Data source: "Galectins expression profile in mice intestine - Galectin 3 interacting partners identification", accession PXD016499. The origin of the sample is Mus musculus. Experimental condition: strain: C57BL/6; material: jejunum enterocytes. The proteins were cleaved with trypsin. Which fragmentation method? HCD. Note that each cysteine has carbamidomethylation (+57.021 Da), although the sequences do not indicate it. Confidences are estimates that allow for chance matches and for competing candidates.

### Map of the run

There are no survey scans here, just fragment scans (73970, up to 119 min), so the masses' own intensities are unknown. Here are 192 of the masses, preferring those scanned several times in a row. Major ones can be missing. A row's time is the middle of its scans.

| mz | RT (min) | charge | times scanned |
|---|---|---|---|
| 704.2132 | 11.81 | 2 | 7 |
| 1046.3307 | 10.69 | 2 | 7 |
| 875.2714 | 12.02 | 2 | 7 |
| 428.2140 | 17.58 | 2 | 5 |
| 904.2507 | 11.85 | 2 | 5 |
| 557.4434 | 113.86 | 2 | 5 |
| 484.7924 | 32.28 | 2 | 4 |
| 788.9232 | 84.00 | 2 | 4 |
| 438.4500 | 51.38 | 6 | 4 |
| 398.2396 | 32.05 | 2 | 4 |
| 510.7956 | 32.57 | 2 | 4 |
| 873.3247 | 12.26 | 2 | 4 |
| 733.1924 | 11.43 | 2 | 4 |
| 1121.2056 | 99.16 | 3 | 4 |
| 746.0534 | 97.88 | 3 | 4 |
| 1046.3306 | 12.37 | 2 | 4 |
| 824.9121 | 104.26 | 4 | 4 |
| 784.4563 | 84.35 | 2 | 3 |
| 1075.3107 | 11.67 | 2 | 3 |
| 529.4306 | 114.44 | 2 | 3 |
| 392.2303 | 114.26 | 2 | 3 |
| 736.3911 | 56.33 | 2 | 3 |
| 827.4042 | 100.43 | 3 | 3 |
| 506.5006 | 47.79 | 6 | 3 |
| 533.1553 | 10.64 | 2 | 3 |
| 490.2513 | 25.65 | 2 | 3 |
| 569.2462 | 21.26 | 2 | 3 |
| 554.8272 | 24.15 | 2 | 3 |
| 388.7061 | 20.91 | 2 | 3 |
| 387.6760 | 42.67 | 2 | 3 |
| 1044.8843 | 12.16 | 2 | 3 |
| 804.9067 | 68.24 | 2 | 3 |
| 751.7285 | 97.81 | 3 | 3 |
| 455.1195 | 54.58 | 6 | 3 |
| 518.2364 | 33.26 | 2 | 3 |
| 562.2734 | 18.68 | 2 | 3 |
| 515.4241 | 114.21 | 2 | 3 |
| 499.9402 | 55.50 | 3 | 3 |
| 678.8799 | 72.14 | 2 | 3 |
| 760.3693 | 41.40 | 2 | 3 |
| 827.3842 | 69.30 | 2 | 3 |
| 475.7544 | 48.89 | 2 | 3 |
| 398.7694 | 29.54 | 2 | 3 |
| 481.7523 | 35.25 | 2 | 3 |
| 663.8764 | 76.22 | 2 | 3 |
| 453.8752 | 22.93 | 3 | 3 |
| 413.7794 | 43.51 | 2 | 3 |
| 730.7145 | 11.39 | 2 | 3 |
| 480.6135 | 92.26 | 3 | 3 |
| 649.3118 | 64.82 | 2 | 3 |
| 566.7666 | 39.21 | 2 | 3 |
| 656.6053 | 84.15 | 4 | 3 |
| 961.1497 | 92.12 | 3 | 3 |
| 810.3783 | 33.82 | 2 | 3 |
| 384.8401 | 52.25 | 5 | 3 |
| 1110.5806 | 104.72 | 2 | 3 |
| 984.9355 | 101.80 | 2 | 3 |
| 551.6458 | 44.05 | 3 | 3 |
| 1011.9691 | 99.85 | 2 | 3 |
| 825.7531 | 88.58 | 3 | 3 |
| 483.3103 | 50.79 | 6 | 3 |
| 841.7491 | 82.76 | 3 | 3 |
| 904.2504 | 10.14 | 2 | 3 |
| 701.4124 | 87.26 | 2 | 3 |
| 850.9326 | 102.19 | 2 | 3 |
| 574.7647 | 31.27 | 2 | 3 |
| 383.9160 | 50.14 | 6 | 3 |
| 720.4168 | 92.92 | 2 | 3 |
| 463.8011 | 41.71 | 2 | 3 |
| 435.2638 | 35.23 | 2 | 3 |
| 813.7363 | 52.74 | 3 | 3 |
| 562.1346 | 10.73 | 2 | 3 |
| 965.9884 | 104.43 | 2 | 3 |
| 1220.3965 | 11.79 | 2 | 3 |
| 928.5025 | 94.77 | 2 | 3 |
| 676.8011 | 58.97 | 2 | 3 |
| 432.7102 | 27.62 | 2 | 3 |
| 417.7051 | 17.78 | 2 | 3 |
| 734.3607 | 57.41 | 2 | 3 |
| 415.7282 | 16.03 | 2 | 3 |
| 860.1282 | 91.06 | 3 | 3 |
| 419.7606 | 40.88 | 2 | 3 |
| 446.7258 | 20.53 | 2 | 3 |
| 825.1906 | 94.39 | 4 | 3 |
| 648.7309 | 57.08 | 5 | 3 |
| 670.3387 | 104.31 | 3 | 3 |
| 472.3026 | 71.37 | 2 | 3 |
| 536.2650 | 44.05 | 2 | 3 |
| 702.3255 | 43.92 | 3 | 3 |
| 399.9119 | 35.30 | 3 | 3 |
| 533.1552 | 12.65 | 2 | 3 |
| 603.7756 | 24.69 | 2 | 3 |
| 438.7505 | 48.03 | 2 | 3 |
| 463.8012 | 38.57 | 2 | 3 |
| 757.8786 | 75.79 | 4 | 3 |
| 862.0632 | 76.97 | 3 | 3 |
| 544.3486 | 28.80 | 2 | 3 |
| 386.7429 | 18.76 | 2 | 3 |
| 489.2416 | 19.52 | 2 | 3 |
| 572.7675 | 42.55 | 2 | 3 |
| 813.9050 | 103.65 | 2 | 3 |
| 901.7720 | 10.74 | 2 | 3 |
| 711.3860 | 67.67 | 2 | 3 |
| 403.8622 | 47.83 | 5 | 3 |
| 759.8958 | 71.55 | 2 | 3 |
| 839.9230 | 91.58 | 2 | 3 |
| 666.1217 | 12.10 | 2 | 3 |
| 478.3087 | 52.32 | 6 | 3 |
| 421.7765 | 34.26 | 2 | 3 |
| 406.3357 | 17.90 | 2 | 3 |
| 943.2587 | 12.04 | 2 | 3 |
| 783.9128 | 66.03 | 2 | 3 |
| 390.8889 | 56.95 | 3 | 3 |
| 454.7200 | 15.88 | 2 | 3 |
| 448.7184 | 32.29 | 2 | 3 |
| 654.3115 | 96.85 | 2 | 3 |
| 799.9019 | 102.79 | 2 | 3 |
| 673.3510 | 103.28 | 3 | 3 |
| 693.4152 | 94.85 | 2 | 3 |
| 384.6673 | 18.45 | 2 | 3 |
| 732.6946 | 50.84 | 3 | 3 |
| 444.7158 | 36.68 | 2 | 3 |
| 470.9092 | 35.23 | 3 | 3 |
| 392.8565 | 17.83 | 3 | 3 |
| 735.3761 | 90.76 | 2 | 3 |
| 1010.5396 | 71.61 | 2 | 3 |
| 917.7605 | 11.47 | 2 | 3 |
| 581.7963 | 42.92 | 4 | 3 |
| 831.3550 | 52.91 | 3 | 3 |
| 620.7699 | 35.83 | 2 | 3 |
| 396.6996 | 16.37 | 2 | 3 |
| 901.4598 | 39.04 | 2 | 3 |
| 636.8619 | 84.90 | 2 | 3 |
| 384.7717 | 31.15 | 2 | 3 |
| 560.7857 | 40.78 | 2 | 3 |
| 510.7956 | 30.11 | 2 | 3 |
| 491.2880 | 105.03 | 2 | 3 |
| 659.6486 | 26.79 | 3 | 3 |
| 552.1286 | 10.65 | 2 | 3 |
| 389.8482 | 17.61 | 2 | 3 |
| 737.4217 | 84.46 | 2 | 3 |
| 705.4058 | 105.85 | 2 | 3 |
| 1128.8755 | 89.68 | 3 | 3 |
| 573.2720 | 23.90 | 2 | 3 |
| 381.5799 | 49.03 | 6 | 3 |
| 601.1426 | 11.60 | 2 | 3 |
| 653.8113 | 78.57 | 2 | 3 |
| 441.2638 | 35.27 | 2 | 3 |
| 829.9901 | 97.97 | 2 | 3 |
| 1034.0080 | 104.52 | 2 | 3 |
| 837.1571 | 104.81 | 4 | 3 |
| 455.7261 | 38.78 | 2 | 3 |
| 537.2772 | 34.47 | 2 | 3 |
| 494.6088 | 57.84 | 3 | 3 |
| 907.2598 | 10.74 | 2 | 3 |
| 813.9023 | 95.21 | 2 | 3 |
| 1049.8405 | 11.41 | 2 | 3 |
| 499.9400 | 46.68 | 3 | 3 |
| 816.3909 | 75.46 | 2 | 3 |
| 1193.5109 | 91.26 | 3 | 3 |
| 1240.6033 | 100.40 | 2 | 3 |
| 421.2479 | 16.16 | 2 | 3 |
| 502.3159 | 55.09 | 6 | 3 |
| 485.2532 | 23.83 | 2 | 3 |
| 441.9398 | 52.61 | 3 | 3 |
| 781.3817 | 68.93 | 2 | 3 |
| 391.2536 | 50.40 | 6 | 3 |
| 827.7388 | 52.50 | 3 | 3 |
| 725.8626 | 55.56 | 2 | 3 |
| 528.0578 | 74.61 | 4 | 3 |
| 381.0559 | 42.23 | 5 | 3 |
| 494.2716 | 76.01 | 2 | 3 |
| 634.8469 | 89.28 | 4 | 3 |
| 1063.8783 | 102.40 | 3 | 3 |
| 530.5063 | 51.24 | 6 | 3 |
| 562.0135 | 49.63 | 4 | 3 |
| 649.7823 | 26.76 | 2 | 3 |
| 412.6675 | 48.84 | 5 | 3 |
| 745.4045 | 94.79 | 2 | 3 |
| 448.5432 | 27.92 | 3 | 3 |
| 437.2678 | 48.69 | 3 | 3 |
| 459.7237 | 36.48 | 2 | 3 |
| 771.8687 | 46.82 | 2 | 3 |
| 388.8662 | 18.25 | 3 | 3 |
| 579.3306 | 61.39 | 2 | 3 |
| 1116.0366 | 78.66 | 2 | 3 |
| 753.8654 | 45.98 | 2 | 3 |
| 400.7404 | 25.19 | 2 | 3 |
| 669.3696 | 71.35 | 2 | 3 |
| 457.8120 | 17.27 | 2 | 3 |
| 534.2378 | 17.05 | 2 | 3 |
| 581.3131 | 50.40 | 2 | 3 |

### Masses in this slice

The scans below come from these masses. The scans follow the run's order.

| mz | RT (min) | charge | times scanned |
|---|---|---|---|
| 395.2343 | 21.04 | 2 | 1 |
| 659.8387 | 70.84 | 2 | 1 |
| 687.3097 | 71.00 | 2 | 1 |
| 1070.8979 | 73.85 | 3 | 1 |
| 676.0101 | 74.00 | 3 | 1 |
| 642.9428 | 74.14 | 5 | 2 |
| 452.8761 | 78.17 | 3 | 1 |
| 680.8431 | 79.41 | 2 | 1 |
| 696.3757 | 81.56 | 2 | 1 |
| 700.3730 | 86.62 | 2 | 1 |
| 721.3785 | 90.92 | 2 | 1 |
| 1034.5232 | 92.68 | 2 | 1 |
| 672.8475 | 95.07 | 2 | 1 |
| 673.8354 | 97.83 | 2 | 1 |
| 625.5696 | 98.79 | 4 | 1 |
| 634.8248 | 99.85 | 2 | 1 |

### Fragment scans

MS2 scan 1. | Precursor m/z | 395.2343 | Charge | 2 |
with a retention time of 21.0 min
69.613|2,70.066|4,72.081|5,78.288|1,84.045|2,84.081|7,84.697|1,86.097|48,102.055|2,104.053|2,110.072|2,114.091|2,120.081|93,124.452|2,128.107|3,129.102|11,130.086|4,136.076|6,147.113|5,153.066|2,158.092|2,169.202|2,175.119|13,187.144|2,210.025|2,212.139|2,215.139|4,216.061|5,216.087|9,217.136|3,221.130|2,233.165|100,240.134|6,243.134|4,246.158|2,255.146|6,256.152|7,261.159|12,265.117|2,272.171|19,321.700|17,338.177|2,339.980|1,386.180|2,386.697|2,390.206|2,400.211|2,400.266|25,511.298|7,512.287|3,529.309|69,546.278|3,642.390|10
Hits: none found

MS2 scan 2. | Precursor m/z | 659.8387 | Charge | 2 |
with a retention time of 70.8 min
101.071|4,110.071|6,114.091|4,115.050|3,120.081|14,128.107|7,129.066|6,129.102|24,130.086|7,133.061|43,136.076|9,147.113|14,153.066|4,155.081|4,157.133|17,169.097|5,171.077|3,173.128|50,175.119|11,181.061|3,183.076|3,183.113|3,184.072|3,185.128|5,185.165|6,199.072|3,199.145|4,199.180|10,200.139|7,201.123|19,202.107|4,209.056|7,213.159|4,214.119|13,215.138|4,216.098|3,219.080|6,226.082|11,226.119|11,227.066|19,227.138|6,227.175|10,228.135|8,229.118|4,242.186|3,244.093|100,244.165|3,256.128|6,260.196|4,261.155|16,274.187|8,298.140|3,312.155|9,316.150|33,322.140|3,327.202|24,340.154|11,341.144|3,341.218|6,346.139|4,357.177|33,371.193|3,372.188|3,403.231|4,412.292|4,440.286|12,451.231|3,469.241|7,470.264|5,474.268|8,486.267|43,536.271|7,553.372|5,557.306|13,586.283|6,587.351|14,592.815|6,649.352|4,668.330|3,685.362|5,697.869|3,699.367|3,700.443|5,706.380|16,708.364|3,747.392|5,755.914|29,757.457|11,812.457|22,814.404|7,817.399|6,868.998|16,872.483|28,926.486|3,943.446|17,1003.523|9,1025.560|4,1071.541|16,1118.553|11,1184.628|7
Hits:
1. SLDMDGIIAEVR, probability 99%
Peak labels:
173.128 a2
175.119 y1
183.113 b2-18
201.123 b2
274.187 y2
298.140 b3-18
316.150 b3
403.231 y3
474.268 y4
587.351 y5
757.457 y7
872.483 y8
1003.523 y9
1118.553 y10
Probable second peptide in the scan: DQLIVNLLKEEQAPQNK [z=3] - y1 147.113, b2 244.093, y2 261.155, b3 357.177, b4 470.264, y4 486.267, y5 557.306, y6 685.362, y7 814.404, y8 943.446, y9 1071.541, y10 1184.628

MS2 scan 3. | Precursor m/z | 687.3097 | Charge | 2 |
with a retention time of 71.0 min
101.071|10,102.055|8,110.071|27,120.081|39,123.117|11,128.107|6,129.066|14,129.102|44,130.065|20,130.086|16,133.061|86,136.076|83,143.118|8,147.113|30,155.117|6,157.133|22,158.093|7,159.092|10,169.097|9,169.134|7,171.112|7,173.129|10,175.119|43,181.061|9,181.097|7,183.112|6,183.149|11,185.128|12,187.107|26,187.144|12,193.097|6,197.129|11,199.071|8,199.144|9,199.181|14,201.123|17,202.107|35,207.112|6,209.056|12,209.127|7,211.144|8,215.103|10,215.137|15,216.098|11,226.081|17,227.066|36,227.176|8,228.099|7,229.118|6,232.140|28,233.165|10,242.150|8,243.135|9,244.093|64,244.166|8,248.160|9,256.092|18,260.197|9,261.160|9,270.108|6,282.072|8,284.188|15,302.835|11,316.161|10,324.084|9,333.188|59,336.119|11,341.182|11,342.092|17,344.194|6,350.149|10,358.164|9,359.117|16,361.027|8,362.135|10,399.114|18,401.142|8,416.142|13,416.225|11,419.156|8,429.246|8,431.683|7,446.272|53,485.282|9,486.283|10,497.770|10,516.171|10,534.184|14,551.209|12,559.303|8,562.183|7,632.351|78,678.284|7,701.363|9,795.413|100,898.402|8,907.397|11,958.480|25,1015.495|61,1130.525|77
Hits:
1. DQDGYYWITGR, probability 99%
Peak labels:
101.071 Q immonium
136.076 Y immonium
158.093 y1-17
159.092 W immonium
175.119 y1
187.144 int. IT-28
197.129 int. IT-18
215.137 int. IT
216.098 a2
226.081 b2-18
227.066 b2-17
232.140 y2
244.093 b2
316.161 y3-17
333.188 y3
336.119 int. DGY
342.092 b3-17
350.149 int. YW
359.117 b3
399.114 b4-17
416.142 b4
429.246 y4-17
446.272 y4
562.183 b5-17
632.351 y5
795.413 y6
958.480 y7
1015.495 y8
1130.525 y9

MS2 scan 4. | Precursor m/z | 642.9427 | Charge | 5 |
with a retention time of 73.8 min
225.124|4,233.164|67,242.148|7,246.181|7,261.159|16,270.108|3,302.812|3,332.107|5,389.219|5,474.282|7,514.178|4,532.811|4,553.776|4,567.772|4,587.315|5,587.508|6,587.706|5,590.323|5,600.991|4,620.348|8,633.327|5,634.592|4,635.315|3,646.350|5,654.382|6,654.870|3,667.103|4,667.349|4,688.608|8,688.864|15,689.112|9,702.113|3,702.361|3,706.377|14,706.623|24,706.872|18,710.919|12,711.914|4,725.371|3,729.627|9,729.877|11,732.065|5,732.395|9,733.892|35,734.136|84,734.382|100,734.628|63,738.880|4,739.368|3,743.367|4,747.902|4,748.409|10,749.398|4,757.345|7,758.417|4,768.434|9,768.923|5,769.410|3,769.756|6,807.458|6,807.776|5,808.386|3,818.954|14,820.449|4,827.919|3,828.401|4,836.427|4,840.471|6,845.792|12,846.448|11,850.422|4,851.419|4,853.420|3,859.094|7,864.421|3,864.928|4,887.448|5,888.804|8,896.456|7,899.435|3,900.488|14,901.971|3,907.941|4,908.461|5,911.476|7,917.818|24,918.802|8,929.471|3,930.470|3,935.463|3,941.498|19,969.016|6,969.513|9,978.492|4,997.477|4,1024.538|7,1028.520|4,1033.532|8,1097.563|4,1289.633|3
Hits:
1. FLQASEDLLKEHYTDLKDRPFFTGLVK, probability 99%
Peak labels:
233.164 a2
246.181 y2
261.159 b2
332.107 int. SED
389.219 b3
474.282 y12(3+)
532.811 y9(2+)
590.323 y10(2+)
635.315 b16(3+)
646.350 y16(3+)
654.382 y11(2+)
710.919 y12(2+)
732.065 y18(3+)
732.395 y18(3+)+i
768.434 y13(2+)
769.756 y19(3+)
807.458 y20(3+)
818.954 y14(2+)
845.792 y21(3+)
888.804 y22(3+)
900.488 y15(2+)
917.818 y23(3+)
941.498 y24(3+)
969.016 y16(2+)
969.513 y16(2+)+i
1024.538 y17-18(2+)
1033.532 y17(2+)

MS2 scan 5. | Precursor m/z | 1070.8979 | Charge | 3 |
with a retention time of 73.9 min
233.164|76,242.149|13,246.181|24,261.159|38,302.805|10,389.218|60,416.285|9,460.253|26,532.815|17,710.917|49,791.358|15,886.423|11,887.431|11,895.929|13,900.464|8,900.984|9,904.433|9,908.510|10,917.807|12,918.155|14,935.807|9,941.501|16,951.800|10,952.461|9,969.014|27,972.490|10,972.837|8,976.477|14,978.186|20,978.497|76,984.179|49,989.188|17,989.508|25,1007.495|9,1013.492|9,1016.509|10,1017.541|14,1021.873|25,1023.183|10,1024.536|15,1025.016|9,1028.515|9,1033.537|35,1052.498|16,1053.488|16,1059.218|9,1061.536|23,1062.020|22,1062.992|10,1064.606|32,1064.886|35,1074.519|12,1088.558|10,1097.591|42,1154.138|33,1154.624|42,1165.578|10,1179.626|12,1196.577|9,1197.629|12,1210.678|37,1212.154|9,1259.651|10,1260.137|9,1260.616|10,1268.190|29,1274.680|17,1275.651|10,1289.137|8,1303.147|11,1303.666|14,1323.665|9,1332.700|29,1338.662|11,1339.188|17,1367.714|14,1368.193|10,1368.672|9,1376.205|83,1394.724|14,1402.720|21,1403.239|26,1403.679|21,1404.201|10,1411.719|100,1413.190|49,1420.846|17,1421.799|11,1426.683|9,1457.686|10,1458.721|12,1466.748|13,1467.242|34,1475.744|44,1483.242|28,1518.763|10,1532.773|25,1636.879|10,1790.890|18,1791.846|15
Same neutral mass as scan 4, in a different charge state and at about the same time. Shared peaks include scan 4's b2, b3, y2, y9(2+), y12(2+), y16(2+) and y17(2+).
Hits:
1. FLQASEDLLKEHYTDLKDRPFFTGLVK, probability 99%
Peak labels:
233.164 a2
242.149 int. LQ
246.181 y2
261.159 b2
389.218 b3
416.285 y4
460.253 b4
532.815 y9(2+)
710.917 y12(2+)
791.358 b7
886.423 b8-18
887.431 b8-17
895.929 b15(2+)
904.433 b8
908.510 y8
952.461 b16(2+)
969.014 y16(2+)
984.179 y25(3+)
1016.509 b17(2+)
1017.541 b9
1021.873 y26(3+)
1024.536 y17-18(2+)
1025.016 y17-17(2+)
1033.537 y17(2+)
1064.606 y9
1064.886 p-18(3+)
1097.591 y18(2+)
1154.138 y19(2+)
1210.678 y20(2+)
1259.651 y21-17(2+)
1268.190 y21(2+)
1274.680 b11
1332.700 y22(2+)
1338.662 b22-18(2+)
1339.188 b22-17(2+)
1367.714 y23-17(2+)
1376.205 y23(2+)
1402.720 y24-18(2+)
1403.239 y24-17(2+)
1411.719 b12
1420.846 y12
1466.748 y25-18(2+)
1467.242 y25-17(2+)
1475.744 y25(2+)
1483.242 b25(2+)
1532.773 b26(2+)
1636.879 y14
1790.890 b15

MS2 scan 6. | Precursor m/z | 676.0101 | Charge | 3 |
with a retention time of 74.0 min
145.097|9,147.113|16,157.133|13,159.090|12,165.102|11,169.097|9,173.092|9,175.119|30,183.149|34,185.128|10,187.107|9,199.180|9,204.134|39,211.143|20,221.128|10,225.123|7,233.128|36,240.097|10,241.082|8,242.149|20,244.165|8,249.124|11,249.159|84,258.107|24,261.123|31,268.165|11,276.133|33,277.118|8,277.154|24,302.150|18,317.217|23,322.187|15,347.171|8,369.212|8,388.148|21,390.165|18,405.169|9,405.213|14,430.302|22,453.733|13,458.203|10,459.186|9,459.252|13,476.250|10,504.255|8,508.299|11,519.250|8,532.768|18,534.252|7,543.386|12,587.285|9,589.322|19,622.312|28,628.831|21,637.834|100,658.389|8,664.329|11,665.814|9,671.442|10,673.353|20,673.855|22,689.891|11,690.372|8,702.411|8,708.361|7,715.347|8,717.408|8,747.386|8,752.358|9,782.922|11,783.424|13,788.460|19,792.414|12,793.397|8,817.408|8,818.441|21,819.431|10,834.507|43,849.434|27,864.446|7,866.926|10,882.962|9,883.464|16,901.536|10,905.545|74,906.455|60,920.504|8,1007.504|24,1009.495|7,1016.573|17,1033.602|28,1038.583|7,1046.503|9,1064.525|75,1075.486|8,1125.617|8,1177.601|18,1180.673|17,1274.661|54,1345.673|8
Hits:
1. YLQEFAPLGTGGGLYHFR, probability 99%
Peak labels:
175.119 y1
249.159 a2
268.165 int. PLG
277.154 b2
322.187 y2
369.212 int. PLGT
405.213 b3
453.733 y8(2+)
504.255 y9(2+)
532.768 y10(2+)
534.252 b4
622.312 y4
628.831 y12-18(2+)
637.834 y12(2+)
673.353 y13(2+)
673.855 y13(2+)+i
752.358 b6
792.414 y6
849.434 y7
866.926 y16-17(2+)
906.455 y8
1007.504 y9
1064.525 y10
1274.661 y12
Probable second peptide in the scan: ATFQAYQILIGK [z=2] - y1 147.113, b2 173.092, y2 204.134, y3 317.217, y4 430.302, y5 543.386, y6 671.442, y7 834.507, y8 905.545, y9 1033.602, y10 1180.673

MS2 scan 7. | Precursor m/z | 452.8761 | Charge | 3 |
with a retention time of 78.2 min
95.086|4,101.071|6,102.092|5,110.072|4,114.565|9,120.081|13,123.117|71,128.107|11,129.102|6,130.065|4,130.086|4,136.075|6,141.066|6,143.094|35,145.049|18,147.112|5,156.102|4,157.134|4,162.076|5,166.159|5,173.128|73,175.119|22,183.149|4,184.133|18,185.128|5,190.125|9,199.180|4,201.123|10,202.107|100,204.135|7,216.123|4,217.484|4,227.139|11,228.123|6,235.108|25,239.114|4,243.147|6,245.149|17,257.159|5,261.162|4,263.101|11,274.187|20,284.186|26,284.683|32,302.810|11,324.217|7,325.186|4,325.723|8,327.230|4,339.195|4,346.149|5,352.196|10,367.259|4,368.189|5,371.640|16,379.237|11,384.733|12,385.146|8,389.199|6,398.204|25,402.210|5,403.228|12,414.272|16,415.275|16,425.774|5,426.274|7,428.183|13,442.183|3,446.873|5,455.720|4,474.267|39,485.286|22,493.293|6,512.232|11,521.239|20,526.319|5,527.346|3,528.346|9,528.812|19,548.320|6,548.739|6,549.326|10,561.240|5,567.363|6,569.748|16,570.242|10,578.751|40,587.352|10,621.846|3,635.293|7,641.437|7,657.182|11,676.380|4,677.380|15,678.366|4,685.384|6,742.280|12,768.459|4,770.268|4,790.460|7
Compared with scan 2, the neutral mass is about 37.94 Da heavier. Recurring here: scan 2's b2, y1, y2, y3, y4 and y5.
Hits:
1. SLDMDGIIAEVR and a calcium ion in place of two protons (+37.947 Da), position not fixed by the fragments, probability 90%
Peak labels:
173.128 a2
175.119 y1
201.123 b2
257.159 y2-17
274.187 y2
379.237 y7(2+)
403.228 y3
446.873 p-18(3+)
455.720 y8(2+)
474.267 y4
512.232 y9-18(2+)
521.239 y9(2+)
569.748 y10-18(2+)
570.242 y10-17(2+)
578.751 y10(2+)
587.352 y5
635.293 y11(2+)
657.182 b6
742.280 a7
770.268 b7

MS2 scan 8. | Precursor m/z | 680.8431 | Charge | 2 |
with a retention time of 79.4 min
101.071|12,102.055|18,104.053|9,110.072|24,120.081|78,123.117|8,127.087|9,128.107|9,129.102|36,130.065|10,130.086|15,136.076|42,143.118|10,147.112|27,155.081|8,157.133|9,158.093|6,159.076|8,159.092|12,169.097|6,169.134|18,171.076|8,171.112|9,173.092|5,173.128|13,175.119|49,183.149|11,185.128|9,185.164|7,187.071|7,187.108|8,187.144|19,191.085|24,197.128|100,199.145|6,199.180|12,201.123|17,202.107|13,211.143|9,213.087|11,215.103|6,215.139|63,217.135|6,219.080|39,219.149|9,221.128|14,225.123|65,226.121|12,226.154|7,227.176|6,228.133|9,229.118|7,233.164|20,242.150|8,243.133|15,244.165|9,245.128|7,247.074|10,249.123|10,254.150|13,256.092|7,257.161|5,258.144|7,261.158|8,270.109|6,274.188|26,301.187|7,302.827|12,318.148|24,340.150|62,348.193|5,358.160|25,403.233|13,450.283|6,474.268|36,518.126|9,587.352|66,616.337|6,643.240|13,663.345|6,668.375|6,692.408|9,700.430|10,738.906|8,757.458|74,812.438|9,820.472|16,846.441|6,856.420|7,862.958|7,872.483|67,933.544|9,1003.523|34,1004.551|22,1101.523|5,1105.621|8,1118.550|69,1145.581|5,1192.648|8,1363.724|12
Against scan 2, this peptide measures about 42.01 Da heavier. The peaks in common include that scan's y2, y3, y4, y5, y7, y8, y9 and y10. Shifted by that mass: that scan's b2 to 243.133, b3 to 358.160.
Hits:
1. [Acetyl]-SLDMDGIIAEVR, probability 75%
Peak labels:
102.055 a1
104.053 M immonium
143.118 int. GI-28
157.133 int. IA-28
158.093 y1-17
171.112 int. GI
175.119 y1
185.128 int. IA
199.180 int. II-28
201.123 int. LD-28
215.139 a2
219.080 int. DM-28
225.123 b2-18
227.176 int. II
229.118 int. LD
243.133 b2
247.074 int. DM
257.161 y2-17
274.188 y2
340.150 b3-18
358.160 b3
403.233 y3
474.268 y4
587.352 y5
643.240 b6-18
700.430 y6
757.458 y7
872.483 y8
1003.523 y9
1101.523 y10-17
1118.550 y10

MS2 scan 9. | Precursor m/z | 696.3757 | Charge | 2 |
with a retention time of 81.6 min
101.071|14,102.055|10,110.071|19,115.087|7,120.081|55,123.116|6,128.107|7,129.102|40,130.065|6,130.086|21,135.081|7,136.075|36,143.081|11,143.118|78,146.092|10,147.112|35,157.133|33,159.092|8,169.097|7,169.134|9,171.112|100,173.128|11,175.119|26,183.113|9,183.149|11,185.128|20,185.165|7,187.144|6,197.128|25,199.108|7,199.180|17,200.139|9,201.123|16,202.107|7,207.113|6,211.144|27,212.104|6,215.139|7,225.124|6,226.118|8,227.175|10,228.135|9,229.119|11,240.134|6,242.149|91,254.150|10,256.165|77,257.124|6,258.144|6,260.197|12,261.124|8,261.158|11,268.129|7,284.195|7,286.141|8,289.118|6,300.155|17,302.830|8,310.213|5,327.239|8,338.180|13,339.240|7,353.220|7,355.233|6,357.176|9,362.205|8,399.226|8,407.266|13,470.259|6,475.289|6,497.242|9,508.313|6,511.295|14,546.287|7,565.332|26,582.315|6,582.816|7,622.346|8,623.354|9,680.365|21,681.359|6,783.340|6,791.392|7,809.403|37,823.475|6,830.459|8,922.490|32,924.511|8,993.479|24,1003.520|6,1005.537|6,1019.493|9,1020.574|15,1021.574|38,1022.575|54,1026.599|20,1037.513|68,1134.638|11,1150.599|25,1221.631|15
Hits:
1. GLALDLEDGTFIK, probability 99%
Peak labels:
102.055 E immonium
120.081 F immonium
129.102 y1-18
130.086 y1-17
143.118 a2
147.112 y1
171.112 b2
242.149 b3
260.197 y2
300.155 int. ALD
327.239 a4
355.233 b4
407.266 y3
470.259 b5
508.313 y4
565.332 y5
680.365 y6
791.392 y7-18
809.403 y7
922.490 y8
1037.513 y9
1150.599 y10
1221.631 y11
Probable second peptide in the scan: AAILPTSIFLTNK [z=2] - b2 143.081, b3 256.165, y3 362.205, y4 475.289, y9 1020.574

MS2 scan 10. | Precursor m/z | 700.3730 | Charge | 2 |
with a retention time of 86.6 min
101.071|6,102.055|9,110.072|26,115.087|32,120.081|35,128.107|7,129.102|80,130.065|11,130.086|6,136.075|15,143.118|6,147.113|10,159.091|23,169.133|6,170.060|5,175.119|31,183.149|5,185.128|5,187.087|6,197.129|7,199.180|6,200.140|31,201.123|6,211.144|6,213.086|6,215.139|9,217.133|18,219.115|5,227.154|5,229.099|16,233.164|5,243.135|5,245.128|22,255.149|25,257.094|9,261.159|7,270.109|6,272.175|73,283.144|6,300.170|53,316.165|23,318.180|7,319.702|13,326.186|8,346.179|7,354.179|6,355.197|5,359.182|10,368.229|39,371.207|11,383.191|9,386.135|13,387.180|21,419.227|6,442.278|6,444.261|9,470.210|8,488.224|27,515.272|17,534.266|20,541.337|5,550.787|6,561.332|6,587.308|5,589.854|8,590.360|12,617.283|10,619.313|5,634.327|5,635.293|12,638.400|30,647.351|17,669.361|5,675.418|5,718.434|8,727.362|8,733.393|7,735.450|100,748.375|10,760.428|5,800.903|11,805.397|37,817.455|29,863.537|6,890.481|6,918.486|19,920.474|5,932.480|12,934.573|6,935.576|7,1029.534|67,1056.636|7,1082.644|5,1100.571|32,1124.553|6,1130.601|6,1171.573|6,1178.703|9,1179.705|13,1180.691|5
Hits:
1. WLAPDGLIFPDR, probability 95%
Peak labels:
120.081 F immonium
159.091 W immonium
175.119 y1
270.109 int. PDG
272.175 a2
300.170 b2
371.207 b3
383.191 int. PDGL
515.272 y9(2+)
534.266 y4
550.787 y10(2+)
647.351 y5
760.428 y6
817.455 y7
932.480 y8
1029.534 y9
1100.571 y10

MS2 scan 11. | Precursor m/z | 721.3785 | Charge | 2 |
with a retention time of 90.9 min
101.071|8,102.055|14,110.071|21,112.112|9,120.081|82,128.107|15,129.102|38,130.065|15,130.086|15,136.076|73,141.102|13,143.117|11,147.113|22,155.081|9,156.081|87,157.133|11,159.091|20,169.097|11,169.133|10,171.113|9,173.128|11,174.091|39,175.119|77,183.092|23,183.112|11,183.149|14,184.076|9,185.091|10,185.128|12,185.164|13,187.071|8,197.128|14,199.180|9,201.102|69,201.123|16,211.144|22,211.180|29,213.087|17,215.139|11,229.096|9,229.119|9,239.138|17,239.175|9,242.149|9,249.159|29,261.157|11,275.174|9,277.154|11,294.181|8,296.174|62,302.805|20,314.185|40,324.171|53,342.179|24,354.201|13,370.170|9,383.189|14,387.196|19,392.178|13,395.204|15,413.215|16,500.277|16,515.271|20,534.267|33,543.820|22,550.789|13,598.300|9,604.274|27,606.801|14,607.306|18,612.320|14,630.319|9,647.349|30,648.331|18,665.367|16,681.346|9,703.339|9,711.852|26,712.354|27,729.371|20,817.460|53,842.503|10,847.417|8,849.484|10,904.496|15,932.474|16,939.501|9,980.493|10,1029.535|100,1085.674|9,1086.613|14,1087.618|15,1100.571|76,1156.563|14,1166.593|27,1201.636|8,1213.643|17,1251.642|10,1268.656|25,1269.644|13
Compared with scan 10, this peptide measures about 42.01 Da heavier. Recurring here: scan 10's y4, y5, y7, y8, y9, y9(2+), y10 and y10(2+). Shifted by that mass: scan 10's b2 to 342.179, b3 to 413.215.
Hits:
1. [Acetyl]-WLAPDGLIFPDR, probability 90%
Peak labels:
120.081 F immonium
159.091 W immonium
175.119 y1
201.102 a1
229.096 b1
314.185 a2
324.171 b2-18
342.179 b2
370.170 y3-17
383.189 int. PDGL
387.196 y3
395.204 b3-18
413.215 b3
515.271 y9(2+)
534.267 y4
550.789 y10(2+)
630.319 y5-17
647.349 y5
817.460 y7
932.474 y8
1029.535 y9
1100.571 y10
1213.643 y11

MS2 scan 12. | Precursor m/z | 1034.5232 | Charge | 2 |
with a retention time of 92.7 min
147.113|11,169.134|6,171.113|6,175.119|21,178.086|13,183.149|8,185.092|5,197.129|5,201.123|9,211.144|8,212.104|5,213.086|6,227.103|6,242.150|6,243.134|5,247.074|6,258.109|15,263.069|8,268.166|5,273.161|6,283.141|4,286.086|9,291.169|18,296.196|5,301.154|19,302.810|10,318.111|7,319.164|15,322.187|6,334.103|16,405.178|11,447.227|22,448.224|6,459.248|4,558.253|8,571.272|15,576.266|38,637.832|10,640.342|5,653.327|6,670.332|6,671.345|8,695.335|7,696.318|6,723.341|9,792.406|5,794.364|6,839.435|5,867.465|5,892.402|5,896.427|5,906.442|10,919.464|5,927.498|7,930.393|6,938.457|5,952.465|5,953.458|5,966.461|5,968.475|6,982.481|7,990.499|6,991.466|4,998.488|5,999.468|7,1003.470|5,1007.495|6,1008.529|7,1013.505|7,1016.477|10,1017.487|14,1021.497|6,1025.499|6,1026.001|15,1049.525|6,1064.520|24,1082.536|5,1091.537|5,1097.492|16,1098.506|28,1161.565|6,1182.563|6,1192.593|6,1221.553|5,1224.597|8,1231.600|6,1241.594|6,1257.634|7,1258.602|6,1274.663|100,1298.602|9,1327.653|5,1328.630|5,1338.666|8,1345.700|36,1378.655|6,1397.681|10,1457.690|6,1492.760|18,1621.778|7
Against scan 6, this peptide measures about 42.02 Da heavier. Recurring here: that scan's y1, y2, y6, y8, y9, y10, y12 and y12(2+). Moved by the same mass: scan 6's b3 to 447.227, b4 to 576.266, b6 to 794.364.
Hits:
1. [Acetyl]-YLQEFAPLGTGGGLYHFR, probability 85%
Peak labels:
171.113 int. LG
175.119 y1
178.086 a1
183.149 int. PL-28
211.144 int. PL
242.150 int. LQ
258.109 int. QE
268.166 int. PLG
291.169 a2
301.154 b2-18
319.164 b2
322.187 y2
405.178 int. QEF
447.227 b3
459.248 y3
558.253 b4-18
576.266 b4
637.832 y12(2+)
695.335 a5
723.341 b5
792.406 y6
794.364 b6
906.442 y8
938.457 b17-18(2+)
1007.495 y9
1025.499 p-18(2+)
1026.001 p-17(2+)
1064.520 y10
1257.634 y12-17
1258.602 b12-18
1274.663 y12
1345.700 y13
1492.760 y14

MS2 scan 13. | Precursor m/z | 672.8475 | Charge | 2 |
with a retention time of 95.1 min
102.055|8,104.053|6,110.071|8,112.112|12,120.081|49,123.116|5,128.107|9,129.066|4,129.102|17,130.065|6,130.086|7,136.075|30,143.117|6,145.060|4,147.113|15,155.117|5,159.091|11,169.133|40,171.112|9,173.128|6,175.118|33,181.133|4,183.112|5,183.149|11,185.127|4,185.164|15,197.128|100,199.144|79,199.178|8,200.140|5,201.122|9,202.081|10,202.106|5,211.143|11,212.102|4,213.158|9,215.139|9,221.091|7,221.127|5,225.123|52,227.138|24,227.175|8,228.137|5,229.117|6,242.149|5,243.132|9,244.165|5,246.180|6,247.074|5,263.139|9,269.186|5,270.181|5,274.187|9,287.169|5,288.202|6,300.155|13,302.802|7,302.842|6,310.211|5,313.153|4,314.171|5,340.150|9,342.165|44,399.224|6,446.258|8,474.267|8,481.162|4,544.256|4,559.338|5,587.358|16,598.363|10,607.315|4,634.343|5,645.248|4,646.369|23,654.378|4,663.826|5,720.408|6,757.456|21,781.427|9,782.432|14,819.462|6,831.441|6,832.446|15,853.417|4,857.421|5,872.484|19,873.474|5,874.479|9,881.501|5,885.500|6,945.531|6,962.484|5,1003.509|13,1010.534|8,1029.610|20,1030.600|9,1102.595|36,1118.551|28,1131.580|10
Compared with scan 2, the neutral mass is about 26.02 Da heavier. Recurring here: scan 2's y1, y2, y4, y5, y7, y8, y9 and y10. Shifted by that mass: scan 2's b2 to 227.138, b3 to 342.165.
Hits:
1. [Delta:H(2)C(2)]-SLDMDGIIAEVR, probability 80%
Peak labels:
102.055 E immonium
104.053 M immonium
175.118 y1
199.144 a2
227.138 b2
274.187 y2
300.155 int. AEV
314.171 a3
342.165 b3
399.224 int. DGII
474.267 y4
587.358 y5
607.315 y11-18(2+)
645.248 b6
757.456 y7
853.417 b8-18
872.484 y8
1003.509 y9
1118.551 y10

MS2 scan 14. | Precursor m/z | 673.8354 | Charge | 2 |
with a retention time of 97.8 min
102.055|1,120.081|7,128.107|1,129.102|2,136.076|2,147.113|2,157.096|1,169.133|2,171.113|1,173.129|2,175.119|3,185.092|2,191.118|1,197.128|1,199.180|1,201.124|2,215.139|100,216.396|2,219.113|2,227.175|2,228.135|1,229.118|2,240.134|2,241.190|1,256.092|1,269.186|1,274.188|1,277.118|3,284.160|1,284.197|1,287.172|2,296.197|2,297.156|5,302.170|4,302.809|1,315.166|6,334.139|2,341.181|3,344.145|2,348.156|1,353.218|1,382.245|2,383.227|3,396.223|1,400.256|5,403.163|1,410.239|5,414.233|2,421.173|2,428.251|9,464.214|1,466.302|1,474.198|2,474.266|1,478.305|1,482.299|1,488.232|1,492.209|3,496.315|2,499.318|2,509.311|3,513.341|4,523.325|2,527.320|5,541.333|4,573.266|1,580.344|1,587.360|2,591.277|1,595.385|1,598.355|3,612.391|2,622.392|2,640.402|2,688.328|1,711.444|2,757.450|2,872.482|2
Hits:
1. [Formyl]-SLDMDGIIAEVR, probability 30%
2. S[Formyl]LDMDGIIAEVR, probability 10%
The doubt is over which residue is modified.
Peak labels under the best match:
102.055 E immonium
175.119 y1
201.124 a2
229.118 b2
274.188 y2
344.145 b3
474.266 y4
757.450 y7
872.482 y8

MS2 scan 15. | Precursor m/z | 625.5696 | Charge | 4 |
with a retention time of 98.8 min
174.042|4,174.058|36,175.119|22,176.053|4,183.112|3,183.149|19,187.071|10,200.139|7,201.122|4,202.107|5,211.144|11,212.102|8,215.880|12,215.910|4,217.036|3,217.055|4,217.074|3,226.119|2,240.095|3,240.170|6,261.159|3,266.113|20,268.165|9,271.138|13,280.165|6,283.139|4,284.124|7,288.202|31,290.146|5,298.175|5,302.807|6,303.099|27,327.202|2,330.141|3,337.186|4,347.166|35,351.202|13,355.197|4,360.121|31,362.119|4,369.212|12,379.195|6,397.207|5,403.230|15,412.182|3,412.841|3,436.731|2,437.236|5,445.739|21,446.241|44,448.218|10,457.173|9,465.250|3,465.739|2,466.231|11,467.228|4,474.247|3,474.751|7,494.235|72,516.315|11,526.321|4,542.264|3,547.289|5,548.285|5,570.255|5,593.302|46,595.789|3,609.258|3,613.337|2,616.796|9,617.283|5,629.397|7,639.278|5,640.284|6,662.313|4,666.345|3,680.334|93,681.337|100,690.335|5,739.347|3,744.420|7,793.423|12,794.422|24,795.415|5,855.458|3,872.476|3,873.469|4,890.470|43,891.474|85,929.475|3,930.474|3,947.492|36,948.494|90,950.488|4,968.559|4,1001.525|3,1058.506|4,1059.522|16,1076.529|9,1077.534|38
Hits: not identified

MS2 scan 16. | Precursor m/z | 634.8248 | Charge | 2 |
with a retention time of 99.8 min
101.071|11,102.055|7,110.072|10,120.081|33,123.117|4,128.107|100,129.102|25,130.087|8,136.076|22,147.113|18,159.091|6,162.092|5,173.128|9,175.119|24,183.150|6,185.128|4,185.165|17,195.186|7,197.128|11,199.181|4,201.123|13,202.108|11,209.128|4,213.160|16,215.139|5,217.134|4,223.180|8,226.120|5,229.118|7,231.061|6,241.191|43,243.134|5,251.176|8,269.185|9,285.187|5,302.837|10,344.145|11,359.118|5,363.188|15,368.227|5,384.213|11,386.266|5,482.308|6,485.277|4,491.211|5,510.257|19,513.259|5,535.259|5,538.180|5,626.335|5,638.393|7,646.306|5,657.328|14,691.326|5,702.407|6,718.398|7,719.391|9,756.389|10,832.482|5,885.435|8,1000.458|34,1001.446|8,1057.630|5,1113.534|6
Hits:
1. [Acetyl]-LLDEVFFSEK, probability 85%
Peak labels:
102.055 E immonium
120.081 F immonium
128.107 a1
129.102 y1-18
130.087 y1-17
147.113 y1
201.123 int. LD-28
229.118 int. LD
241.191 a2
251.176 b2-18
269.185 b2
344.145 int. DEV
363.188 y3
384.213 b3
491.211 int. DEVF
510.257 y4
513.259 b4
657.328 y5
756.389 y6
885.435 y7
1000.458 y8
1113.534 y9

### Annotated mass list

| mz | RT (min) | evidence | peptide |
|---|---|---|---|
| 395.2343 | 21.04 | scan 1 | unknown |
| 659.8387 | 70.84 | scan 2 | SLDMDGIIAEVR |
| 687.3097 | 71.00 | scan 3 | DQDGYYWITGR |
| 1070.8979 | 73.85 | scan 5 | FLQASEDLLKEHYTDLKDRPFFTGLVK |
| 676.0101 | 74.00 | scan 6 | YLQEFAPLGTGGGLYHFR |
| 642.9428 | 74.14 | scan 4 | FLQASEDLLKEHYTDLKDRPFFTGLVK |
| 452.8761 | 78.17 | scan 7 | SLDMDGIIAEVR with a calcium ion in place of two protons (+37.947 Da) (unlocalised) |
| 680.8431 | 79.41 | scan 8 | [Acetyl]-SLDMDGIIAEVR (uncertain) |
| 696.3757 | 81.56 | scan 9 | GLALDLEDGTFIK |
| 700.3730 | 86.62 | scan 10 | WLAPDGLIFPDR |
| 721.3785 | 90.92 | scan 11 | [Acetyl]-WLAPDGLIFPDR |
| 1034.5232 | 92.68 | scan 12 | [Acetyl]-YLQEFAPLGTGGGLYHFR |
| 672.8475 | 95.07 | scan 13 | [Delta:H(2)C(2)]-SLDMDGIIAEVR (uncertain) |
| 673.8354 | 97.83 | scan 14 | [Formyl]-SLDMDGIIAEVR (only a guess) |
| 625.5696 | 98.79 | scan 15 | unknown |
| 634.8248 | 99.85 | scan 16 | [Acetyl]-LLDEVFFSEK |